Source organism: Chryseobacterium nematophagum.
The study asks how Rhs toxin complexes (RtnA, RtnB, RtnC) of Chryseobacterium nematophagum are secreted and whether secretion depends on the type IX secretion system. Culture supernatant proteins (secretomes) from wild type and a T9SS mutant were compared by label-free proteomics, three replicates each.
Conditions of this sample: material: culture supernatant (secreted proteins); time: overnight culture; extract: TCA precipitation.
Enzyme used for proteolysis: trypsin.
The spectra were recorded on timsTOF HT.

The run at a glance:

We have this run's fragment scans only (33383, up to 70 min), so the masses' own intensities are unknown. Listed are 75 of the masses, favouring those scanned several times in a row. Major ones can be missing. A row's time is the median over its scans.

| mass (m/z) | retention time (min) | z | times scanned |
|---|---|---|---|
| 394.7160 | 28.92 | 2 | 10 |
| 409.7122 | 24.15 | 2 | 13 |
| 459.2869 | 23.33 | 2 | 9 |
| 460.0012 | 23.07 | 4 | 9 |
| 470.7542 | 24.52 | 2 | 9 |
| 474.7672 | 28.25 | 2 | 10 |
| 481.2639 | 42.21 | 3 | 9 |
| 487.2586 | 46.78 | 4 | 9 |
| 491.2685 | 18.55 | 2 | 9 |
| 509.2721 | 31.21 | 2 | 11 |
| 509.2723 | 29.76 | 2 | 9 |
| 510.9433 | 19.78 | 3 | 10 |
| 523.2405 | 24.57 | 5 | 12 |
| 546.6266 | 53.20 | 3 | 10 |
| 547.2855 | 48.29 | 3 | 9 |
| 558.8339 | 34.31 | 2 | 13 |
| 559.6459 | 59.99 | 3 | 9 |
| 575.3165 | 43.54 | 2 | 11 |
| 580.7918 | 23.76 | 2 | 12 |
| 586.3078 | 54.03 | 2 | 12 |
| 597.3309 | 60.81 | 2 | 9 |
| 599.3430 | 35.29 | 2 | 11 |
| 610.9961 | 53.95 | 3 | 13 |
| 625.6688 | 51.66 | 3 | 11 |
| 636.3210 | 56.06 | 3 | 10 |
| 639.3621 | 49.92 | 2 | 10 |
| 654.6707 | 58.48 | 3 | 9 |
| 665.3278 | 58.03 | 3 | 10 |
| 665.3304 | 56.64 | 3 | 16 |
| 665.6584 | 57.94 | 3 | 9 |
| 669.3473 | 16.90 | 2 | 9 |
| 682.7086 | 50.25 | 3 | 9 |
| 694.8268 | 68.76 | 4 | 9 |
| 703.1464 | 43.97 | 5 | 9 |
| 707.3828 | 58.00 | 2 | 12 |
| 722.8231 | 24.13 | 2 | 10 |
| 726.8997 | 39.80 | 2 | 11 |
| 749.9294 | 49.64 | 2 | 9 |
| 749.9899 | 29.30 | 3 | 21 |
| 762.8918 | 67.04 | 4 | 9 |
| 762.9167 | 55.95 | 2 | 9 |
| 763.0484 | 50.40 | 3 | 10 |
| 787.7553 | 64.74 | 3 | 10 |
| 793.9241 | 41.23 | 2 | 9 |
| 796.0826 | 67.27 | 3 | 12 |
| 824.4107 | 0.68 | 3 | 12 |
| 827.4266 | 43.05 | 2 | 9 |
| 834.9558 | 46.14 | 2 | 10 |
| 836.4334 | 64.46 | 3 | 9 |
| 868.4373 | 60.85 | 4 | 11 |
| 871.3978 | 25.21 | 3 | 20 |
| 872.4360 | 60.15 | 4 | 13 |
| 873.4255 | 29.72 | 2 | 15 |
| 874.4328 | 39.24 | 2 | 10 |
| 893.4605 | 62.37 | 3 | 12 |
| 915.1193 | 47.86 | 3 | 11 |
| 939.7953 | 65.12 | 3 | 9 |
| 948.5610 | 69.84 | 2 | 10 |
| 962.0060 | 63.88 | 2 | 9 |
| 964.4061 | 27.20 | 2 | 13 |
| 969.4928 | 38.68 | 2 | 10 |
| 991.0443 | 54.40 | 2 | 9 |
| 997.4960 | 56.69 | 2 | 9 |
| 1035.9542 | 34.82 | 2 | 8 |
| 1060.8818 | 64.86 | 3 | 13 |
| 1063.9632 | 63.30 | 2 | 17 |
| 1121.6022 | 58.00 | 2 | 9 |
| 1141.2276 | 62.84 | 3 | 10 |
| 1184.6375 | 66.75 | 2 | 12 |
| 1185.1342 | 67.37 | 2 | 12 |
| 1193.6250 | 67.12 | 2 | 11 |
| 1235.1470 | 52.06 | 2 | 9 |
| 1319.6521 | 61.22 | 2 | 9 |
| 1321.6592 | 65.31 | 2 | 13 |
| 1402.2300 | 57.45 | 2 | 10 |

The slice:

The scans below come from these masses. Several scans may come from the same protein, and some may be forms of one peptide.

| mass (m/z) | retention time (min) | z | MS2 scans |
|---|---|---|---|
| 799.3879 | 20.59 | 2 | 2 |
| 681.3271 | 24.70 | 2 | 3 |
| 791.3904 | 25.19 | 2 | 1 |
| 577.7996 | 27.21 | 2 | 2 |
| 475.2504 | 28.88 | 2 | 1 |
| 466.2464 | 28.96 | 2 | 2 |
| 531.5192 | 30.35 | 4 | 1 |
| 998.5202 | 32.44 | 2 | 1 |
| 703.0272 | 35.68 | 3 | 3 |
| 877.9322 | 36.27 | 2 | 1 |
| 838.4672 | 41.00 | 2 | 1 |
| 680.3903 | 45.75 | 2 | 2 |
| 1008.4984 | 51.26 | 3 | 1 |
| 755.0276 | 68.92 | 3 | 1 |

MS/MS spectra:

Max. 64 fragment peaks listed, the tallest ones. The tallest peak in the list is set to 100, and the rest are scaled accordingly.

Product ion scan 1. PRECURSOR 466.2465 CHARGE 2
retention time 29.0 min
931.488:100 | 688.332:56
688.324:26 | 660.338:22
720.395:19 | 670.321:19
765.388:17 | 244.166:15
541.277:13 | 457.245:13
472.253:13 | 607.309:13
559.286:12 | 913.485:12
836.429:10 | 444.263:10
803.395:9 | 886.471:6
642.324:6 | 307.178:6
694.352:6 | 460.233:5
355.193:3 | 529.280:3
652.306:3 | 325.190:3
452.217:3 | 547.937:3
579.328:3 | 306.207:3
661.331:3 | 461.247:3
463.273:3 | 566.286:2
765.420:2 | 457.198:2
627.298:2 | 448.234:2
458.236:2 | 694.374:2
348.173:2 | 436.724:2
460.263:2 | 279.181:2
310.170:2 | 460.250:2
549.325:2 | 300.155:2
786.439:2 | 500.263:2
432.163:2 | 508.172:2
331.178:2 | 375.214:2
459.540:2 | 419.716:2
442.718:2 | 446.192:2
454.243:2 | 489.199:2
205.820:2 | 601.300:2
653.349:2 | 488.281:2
Peptide matches:
1. QT[Dehydrated]LFSEPK	0.90
From: Aminopeptidase (D1632_08475, A0A3M7LC71)
Fragment matches: [(244.166, "y2"), (307.178, "b3-18"), (325.190, "b3"), (355.193, "y3-18"), (444.263, "a4"), (454.243, "b4-18"), (457.245, "precursor-18(2+)"), (460.233, "y4"), (472.253, "b4"), (541.277, "b5-18"), (559.286, "b5"), (607.309, "y5"), (660.338, "a6"), (670.321, "b6-18"), (688.332, "b6"), (720.395, "y6"), (931.488, "precursor")]

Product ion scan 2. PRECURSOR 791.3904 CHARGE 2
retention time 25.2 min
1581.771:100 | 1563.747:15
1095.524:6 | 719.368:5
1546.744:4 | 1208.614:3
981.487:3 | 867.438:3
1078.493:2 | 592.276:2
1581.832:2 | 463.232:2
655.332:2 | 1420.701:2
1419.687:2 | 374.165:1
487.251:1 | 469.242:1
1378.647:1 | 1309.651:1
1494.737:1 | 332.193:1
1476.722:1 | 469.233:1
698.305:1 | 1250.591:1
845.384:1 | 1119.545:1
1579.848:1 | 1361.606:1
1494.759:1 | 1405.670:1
Peptide matches:
1. SGQTLNNFKEMQGK	0.99
From: Aminopeptidase (D1632_08475, A0A3M7LC71)
Fragment matches: [(332.193, "y3"), (374.165, "b4"), (463.232, "y4"), (469.242, "b5-18"), (487.251, "b5"), (592.276, "y5"), (655.332, "y11(2+)"), (698.305, "b7-17"), (719.368, "y12(2+)"), (845.384, "b8-17"), (867.438, "y7"), (981.487, "y8"), (1078.493, "y9-17"), (1095.524, "y9"), (1119.545, "b10"), (1208.614, "y10"), (1250.591, "b11"), (1309.651, "y11"), (1361.606, "b12-17"), (1378.647, "b12"), (1419.687, "y12-18"), (1420.701, "y12-17"), (1476.722, "y13-18"), (1494.737, "y13"), (1581.771, "precursor")]

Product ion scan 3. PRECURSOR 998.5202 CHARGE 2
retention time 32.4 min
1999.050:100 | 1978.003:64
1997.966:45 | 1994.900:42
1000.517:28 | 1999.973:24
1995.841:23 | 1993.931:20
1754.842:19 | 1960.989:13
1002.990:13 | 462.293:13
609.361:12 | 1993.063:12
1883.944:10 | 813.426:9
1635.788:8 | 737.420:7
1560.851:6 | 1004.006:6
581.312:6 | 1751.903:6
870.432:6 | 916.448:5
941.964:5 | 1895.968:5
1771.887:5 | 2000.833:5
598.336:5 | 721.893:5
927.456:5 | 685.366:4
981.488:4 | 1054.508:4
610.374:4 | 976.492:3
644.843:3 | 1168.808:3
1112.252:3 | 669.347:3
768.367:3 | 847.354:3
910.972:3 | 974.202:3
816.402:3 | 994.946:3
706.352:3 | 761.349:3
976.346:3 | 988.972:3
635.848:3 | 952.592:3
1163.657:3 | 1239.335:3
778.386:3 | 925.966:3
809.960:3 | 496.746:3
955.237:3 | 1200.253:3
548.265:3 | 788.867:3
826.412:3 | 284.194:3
Peptide matches:
1. LKNNQSQNANFQFTTLK	0.99
From: Aminopeptidase (D1632_08475, A0A3M7LC71)
Fragment matches: [(462.293, "y4"), (548.265, "b10-17(2+)"), (581.312, "b5-17"), (598.336, "b5"), (609.361, "y5"), (685.366, "b6"), (737.420, "y6"), (813.426, "b7"), (916.448, "b16-18(2+)"), (927.456, "b8"), (941.964, "y16(2+)"), (981.488, "b9-17"), (1635.788, "b14"), (1754.842, "y15")]

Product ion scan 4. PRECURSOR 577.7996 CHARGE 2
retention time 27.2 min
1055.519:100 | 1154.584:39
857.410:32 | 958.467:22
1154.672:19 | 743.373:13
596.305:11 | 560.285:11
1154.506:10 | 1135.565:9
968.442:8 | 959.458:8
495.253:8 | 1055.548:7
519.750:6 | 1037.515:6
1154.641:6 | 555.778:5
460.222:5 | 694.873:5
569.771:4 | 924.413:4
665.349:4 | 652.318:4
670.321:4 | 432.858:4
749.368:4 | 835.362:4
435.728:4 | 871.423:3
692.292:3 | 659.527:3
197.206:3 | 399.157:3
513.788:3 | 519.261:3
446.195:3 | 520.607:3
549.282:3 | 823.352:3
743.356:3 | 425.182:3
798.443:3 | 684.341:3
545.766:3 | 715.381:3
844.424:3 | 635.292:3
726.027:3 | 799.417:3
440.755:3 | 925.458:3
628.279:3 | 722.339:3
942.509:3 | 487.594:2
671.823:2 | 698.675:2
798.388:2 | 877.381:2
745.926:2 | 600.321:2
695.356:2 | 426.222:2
Peptide matches:
1. VPTNFTYQGK	0.99
From: Aminopeptidase (D1632_08475, A0A3M7LC71)
Fragment matches: [(460.222, "int. PTNF"), (495.253, "y4"), (519.261, "y9-18(2+)"), (519.750, "y9-17(2+)"), (596.305, "y5"), (743.373, "y6"), (857.410, "y7"), (958.467, "y8"), (1037.515, "y9-18"), (1055.519, "y9"), (1154.584, "precursor")]

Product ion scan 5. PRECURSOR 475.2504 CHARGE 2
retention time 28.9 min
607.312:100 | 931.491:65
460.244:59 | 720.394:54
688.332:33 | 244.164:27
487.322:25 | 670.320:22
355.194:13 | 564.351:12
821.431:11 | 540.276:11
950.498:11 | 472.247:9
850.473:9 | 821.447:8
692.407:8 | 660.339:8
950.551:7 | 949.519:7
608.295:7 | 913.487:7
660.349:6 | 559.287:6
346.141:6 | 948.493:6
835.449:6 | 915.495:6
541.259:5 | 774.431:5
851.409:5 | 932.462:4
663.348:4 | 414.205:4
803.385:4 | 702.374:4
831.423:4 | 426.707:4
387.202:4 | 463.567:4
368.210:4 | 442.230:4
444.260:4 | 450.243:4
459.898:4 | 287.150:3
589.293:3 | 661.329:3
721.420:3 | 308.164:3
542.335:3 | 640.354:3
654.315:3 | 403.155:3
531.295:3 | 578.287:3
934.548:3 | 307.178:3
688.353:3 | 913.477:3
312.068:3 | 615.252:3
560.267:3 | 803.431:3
Against scan 1, the neutral mass is about 18.01 Da heavier. Shared peaks include that scan's y2, y4, y5 and y6.
Peptide matches:
1. QTLFSEPK	0.90
From: Aminopeptidase (D1632_08475, A0A3M7LC71)
Fragment matches: [(244.164, "y2"), (355.194, "y3-18"), (442.230, "y4-18"), (460.244, "y4"), (472.247, "b4-18"), (559.287, "b5-18"), (560.267, "b5-17"), (589.293, "y5-18"), (607.312, "y5"), (688.332, "b6-18"), (702.374, "y6-18"), (720.394, "y6"), (803.385, "b7"), (803.431, "y7-18"), (821.447, "y7")]

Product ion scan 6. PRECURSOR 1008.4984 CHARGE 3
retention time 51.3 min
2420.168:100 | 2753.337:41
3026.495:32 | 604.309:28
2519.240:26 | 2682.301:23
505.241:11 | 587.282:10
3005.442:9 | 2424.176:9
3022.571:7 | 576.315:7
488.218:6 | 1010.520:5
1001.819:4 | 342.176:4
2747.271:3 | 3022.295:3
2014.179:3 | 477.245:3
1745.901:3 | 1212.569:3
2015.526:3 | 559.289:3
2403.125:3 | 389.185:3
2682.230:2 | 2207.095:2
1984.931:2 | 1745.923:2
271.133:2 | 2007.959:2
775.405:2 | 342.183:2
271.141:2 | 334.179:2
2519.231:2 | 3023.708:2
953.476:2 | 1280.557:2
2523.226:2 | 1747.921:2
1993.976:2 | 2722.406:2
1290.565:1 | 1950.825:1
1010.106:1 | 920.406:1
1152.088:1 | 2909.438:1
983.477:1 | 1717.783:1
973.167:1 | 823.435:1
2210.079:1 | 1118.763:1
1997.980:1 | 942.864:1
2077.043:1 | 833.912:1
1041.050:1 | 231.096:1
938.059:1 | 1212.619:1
Peptide matches:
1. NGVAYVPDMDLDQITAENKQTLFSEPK	0.90
From: Aminopeptidase (D1632_08475, A0A3M7LC71)
Fragment matches: [(271.141, "b3"), (334.179, "int. VAY"), (342.176, "b4"), (477.245, "a5"), (488.218, "b5-17"), (505.241, "b5"), (576.315, "a6"), (587.282, "b6-17"), (604.309, "b6"), (1290.565, "b12"), (2077.043, "y18"), (2403.125, "y21-17"), (2420.168, "y21"), (2519.231, "y22"), (2682.301, "y23"), (2753.337, "y24"), (2909.438, "y26")]

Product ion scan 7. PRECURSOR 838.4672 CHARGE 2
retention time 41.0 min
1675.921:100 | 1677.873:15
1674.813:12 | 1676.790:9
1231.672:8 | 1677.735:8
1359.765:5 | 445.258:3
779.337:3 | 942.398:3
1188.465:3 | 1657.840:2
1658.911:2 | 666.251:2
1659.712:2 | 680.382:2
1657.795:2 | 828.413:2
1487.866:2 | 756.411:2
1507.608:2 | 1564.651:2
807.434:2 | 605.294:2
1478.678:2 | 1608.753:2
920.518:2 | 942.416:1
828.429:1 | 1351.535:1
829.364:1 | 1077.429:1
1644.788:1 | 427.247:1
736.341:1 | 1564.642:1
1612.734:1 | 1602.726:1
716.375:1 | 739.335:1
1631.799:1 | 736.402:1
Peptide matches:
1. MGKKPVDLAEIFTAR	0.90
From: Aminopeptidase (D1632_08475, A0A3M7LC71)
Fragment matches: [(427.247, "b4-18"), (445.258, "b4"), (680.382, "y12(2+)"), (736.402, "y6"), (756.411, "b7"), (807.434, "y7"), (920.518, "y8"), (1231.672, "y11"), (1359.765, "y12"), (1487.866, "y13"), (1675.921, "precursor")]
Apparently also in the isolation window: LGVGYDMYLDDM[Oxidation]NR, 2+, precursor 839.37. Ions: b6 605.294, y5 666.251, y6 779.337, y7 942.398, y9 1188.465, y10 1351.535, y13 1564.642

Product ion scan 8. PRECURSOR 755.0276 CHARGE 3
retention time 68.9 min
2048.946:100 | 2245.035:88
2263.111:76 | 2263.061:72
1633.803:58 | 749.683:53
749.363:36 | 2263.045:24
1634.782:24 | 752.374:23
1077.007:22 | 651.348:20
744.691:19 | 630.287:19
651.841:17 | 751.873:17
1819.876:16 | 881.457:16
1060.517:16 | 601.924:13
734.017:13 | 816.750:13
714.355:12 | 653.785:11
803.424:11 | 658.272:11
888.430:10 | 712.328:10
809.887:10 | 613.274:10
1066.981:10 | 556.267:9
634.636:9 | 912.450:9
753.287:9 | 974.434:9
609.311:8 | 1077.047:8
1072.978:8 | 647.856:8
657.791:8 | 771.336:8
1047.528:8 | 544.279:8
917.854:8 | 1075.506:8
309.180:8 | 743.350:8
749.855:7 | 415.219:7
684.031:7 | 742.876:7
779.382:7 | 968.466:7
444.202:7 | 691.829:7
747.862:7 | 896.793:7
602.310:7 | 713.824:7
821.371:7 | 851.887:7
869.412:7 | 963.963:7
Peptide matches:
1. LTDNWMNSVDHILDEYLGK	0.90
From: Aminopeptidase (D1632_08475, A0A3M7LC71)
Fragment matches: [(444.202, "b4"), (630.287, "b5"), (651.348, "y11(2+)"), (713.824, "b12(2+)"), (742.876, "y13-18(2+)"), (743.350, "y13-17(2+)"), (749.363, "precursor-17(3+)"), (751.873, "y13(2+)"), (752.374, "y13(2+) isotope"), (1066.981, "y18-17(2+)"), (1075.506, "y18(2+)"), (1633.803, "y14"), (1819.876, "y15"), (2048.946, "y17")]

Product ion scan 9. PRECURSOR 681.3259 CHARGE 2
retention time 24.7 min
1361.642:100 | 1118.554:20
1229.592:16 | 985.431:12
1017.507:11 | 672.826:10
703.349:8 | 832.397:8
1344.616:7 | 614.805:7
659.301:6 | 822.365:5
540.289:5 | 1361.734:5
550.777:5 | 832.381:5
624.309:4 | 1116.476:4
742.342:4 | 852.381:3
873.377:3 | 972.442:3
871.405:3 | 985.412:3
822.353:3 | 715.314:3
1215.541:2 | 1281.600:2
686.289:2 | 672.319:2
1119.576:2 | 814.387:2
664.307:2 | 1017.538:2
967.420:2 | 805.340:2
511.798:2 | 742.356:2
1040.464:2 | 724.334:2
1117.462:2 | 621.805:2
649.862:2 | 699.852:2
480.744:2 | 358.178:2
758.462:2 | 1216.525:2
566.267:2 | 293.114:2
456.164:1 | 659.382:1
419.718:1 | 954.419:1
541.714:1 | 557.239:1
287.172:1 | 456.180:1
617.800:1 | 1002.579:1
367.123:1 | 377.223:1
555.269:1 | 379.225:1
Peptide matches:
1. DQTGKEYYMVK	0.99
From: Aminopeptidase (D1632_08475, A0A3M7LC71)
Fragment matches: [(287.172, "int. TGK"), (377.223, "y3"), (456.180, "int. EYY"), (480.744, "y7(2+)"), (540.289, "y4"), (550.777, "y9-18(2+)"), (614.805, "y10-18(2+)"), (659.301, "b6"), (672.319, "precursor-18(2+)"), (703.349, "y5"), (805.340, "b7-17"), (814.387, "y6-18"), (822.365, "b7"), (832.397, "y6"), (967.420, "b8-18"), (985.431, "b8"), (1017.507, "y8"), (1116.476, "b9"), (1118.554, "y9"), (1215.541, "b10"), (1229.592, "y10-17"), (1361.642, "precursor")]

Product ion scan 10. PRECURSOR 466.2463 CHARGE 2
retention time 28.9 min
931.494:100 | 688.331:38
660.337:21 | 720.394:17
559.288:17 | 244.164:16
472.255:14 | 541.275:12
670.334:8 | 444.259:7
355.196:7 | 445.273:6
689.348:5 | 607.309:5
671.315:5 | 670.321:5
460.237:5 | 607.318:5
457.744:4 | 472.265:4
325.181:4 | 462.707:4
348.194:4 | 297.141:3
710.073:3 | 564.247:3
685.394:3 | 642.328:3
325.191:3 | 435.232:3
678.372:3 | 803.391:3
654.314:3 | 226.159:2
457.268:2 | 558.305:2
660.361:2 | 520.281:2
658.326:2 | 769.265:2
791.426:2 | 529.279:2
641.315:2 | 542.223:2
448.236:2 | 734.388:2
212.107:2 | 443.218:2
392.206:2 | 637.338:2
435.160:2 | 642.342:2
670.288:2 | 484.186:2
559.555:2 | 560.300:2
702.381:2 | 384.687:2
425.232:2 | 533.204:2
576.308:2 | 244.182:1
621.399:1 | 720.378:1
Same precursor as scan 1 and at about the same time. Recurring here: scan 1's b3, b4, b5, b6, y2, y4, y5 and y6.
Peptide matches:
1. QT[Dehydrated]LFSEPK	0.90
From: Aminopeptidase (D1632_08475, A0A3M7LC71)
Fragment matches: [(212.107, "b2"), (244.164, "y2"), (325.191, "b3"), (348.194, "int. LFS"), (355.196, "y3-18"), (443.218, "y4-17"), (444.259, "a4"), (460.237, "y4"), (472.255, "b4"), (541.275, "b5-18"), (559.288, "b5"), (607.309, "y5"), (660.337, "a6"), (670.321, "b6-18"), (688.331, "b6"), (702.381, "y6-18"), (720.394, "y6"), (931.494, "precursor")]

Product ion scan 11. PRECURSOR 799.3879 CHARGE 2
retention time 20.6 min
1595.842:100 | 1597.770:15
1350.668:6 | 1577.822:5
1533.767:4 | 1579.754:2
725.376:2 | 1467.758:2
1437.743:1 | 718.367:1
Peptide matches:
1. SGQTLNNFKEM[Oxidation]QGK	0.60
From: Aminopeptidase (D1632_08475, A0A3M7LC71), if the peptide is right
Fragment matches: [(718.367, "y6-18"), (1597.770, "precursor")]

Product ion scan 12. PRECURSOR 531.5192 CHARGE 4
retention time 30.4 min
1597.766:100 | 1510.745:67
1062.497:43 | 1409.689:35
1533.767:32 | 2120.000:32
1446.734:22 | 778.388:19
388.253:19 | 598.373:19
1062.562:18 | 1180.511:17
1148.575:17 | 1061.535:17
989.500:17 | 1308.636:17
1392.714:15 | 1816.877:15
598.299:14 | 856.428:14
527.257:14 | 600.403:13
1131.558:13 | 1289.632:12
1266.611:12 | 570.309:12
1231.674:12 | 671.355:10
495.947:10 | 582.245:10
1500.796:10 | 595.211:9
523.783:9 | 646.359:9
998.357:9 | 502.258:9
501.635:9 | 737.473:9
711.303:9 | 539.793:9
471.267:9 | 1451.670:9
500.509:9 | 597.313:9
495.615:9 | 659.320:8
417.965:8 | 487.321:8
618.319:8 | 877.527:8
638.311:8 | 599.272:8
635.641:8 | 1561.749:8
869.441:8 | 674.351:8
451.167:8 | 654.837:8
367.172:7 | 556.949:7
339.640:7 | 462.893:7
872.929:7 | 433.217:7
Peptide matches:
1. ALNNLSTTDDHGM[Oxidation]HIVGLAK	0.99
From: Aminopeptidase (D1632_08475, A0A3M7LC71)
Fragment matches: [(388.253, "y4"), (471.267, "y9(2+)"), (487.321, "y5"), (527.257, "precursor-17(4+)"), (539.793, "y10(2+)"), (597.313, "y11(2+)"), (600.403, "y6"), (737.473, "y7"), (877.527, "y9-64"), (1061.535, "y10-17"), (1308.636, "y12"), (1409.689, "y13"), (1446.734, "y14-64"), (1510.745, "y14"), (1533.767, "y15-64"), (1597.766, "y15")]

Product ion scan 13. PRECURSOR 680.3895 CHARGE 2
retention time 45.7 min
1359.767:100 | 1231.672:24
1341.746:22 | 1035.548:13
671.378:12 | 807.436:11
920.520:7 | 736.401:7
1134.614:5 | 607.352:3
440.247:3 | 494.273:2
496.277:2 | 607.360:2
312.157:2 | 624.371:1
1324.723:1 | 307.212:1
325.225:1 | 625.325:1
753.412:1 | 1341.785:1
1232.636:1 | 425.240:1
Relative to scan 7, this peptide measures about 316.16 Da lighter. The peaks in common include that scan's y6, y7, y8 and y11. Moved by the same mass: that scan's b7 to 440.247 (b4 here).
Peptide matches:
1. KPVDLAEIFTAR	0.99
From: Aminopeptidase (D1632_08475, A0A3M7LC71)
Fragment matches: [(307.212, "b3-18"), (312.157, "int. PVD"), (325.225, "b3"), (425.240, "b8-17(2+)"), (440.247, "b4"), (494.273, "y4"), (496.277, "int. PVDLA"), (607.352, "b6-17"), (607.360, "y5"), (624.371, "b6"), (671.378, "precursor-18(2+)"), (736.401, "y6"), (753.412, "b7"), (807.436, "y7"), (920.520, "y8"), (1035.548, "y9"), (1134.614, "y10"), (1231.672, "y11"), (1359.767, "precursor")]

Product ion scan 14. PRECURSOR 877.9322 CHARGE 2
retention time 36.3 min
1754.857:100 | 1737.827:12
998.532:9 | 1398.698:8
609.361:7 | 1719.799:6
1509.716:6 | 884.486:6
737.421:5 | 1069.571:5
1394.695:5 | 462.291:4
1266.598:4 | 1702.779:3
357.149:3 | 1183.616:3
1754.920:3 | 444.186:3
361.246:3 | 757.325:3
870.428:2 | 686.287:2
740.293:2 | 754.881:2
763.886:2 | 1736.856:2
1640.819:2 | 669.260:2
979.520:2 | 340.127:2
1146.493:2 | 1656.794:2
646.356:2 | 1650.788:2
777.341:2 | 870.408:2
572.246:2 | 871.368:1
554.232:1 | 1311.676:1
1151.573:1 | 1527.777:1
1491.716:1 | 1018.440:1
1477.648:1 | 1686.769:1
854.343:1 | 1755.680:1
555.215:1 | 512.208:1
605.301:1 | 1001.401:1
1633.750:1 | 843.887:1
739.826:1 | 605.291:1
Against scan 3, the neutral mass is about 241.18 Da lighter. The peaks in common include that scan's y4, y5 and y6. Shifted by that mass: that scan's b6 to 444.186 (b4 here), b7 to 572.246 (b5 here), b8 to 686.287 (b6 here).
Peptide matches:
1. NNQSQNANFQFTTLK	0.99
From: Aminopeptidase (D1632_08475, A0A3M7LC71)
Fragment matches: [(340.127, "b3-17"), (357.149, "b3"), (361.246, "y3"), (444.186, "b4"), (462.291, "y4"), (554.232, "b5-18"), (555.215, "b5-17"), (572.246, "b5"), (609.361, "y5"), (669.260, "b6-17"), (686.287, "b6"), (737.421, "y6"), (740.293, "b7-17"), (754.881, "y13-18(2+)"), (757.325, "b7"), (763.886, "y13(2+)"), (854.343, "b8-17"), (871.368, "b8"), (884.486, "y7"), (998.532, "y8"), (1001.401, "b9-17"), (1018.440, "b9"), (1069.571, "y9"), (1146.493, "b10"), (1183.616, "y10"), (1311.676, "y11"), (1398.698, "y12"), (1477.648, "b13-18"), (1640.819, "y14"), (1754.857, "precursor")]

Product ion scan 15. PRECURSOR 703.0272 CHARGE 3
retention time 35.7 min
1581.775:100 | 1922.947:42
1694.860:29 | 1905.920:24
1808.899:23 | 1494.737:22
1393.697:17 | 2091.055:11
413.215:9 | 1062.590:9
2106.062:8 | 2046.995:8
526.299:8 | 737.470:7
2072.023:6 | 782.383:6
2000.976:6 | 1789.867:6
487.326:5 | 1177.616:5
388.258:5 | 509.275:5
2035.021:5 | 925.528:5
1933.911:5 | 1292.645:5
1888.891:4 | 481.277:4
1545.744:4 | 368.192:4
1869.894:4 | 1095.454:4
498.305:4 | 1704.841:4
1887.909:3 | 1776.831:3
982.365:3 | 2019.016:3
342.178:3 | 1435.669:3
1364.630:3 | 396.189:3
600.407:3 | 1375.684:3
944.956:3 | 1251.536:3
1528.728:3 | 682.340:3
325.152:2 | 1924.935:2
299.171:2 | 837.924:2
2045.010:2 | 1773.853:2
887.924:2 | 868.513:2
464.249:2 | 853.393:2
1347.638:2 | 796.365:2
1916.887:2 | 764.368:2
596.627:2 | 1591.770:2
Compared with scan 12, the neutral mass is about 15.99 Da lighter. The peaks in common include that scan's y4, y5, y6 and y7. Moved by the same mass: that scan's y12 to 1292.645, y13 to 1393.697, y14 to 1494.737, y15 to 1581.775.
Peptide matches:
1. ALNNLSTTDDHGMHIVGLAK	0.99
From: Aminopeptidase (D1632_08475, A0A3M7LC71)
Fragment matches: [(299.171, "b3"), (342.178, "int. LNN"), (388.258, "y4"), (396.189, "b4-17"), (413.215, "b4"), (487.326, "y5"), (498.305, "a5"), (509.275, "b5-17"), (526.299, "b5"), (600.407, "y6"), (737.470, "y7"), (782.383, "y15-18(2+)"), (868.513, "y8"), (925.528, "y9"), (1062.590, "y10"), (1177.616, "y11"), (1292.645, "y12"), (1375.684, "y13-18"), (1393.697, "y13"), (1494.737, "y14"), (1581.775, "y15"), (1694.860, "y16"), (1776.831, "b17"), (1808.899, "y17"), (1905.920, "y18-17"), (1922.947, "y18"), (2019.016, "y19-17")]

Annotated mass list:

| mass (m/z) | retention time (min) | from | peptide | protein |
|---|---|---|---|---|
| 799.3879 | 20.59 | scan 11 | SGQTLNNFKEM[Oxidation]QGK (uncertain) | Aminopeptidase (A0A3M7LC71), if the peptide is right |
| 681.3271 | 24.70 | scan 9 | DQTGKEYYMVK | Aminopeptidase (A0A3M7LC71) |
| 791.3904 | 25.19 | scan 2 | SGQTLNNFKEMQGK | Aminopeptidase (A0A3M7LC71) |
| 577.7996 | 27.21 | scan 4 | VPTNFTYQGK | Aminopeptidase (A0A3M7LC71) |
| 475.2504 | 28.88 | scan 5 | QTLFSEPK | Aminopeptidase (A0A3M7LC71) |
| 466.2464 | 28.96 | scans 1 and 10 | QT[Dehydrated]LFSEPK | Aminopeptidase (A0A3M7LC71) |
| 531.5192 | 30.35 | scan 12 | ALNNLSTTDDHGM[Oxidation]HIVGLAK | Aminopeptidase (A0A3M7LC71) |
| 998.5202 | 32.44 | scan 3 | LKNNQSQNANFQFTTLK | Aminopeptidase (A0A3M7LC71) |
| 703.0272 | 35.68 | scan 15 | ALNNLSTTDDHGMHIVGLAK | Aminopeptidase (A0A3M7LC71) |
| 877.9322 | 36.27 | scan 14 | NNQSQNANFQFTTLK | Aminopeptidase (A0A3M7LC71) |
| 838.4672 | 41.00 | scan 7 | MGKKPVDLAEIFTAR | Aminopeptidase (A0A3M7LC71) |
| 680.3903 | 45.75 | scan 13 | KPVDLAEIFTAR | Aminopeptidase (A0A3M7LC71) |
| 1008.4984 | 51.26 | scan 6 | NGVAYVPDMDLDQITAENKQTLFSEPK | Aminopeptidase (A0A3M7LC71) |
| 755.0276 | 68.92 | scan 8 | LTDNWMNSVDHILDEYLGK | Aminopeptidase (A0A3M7LC71) |

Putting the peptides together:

- Scans 1, 2, 3, 4, 5, 6, 7, 8, 9, 10, 12, 13, 14 and 15: 11 peptides of Aminopeptidase (D1632_08475, A0A3M7LC71). These scans cover residues 29-45, 77-91, 139-152, 169-197, 281-307 and 320-350 of its 400 residues. Scan 11 may belong here too.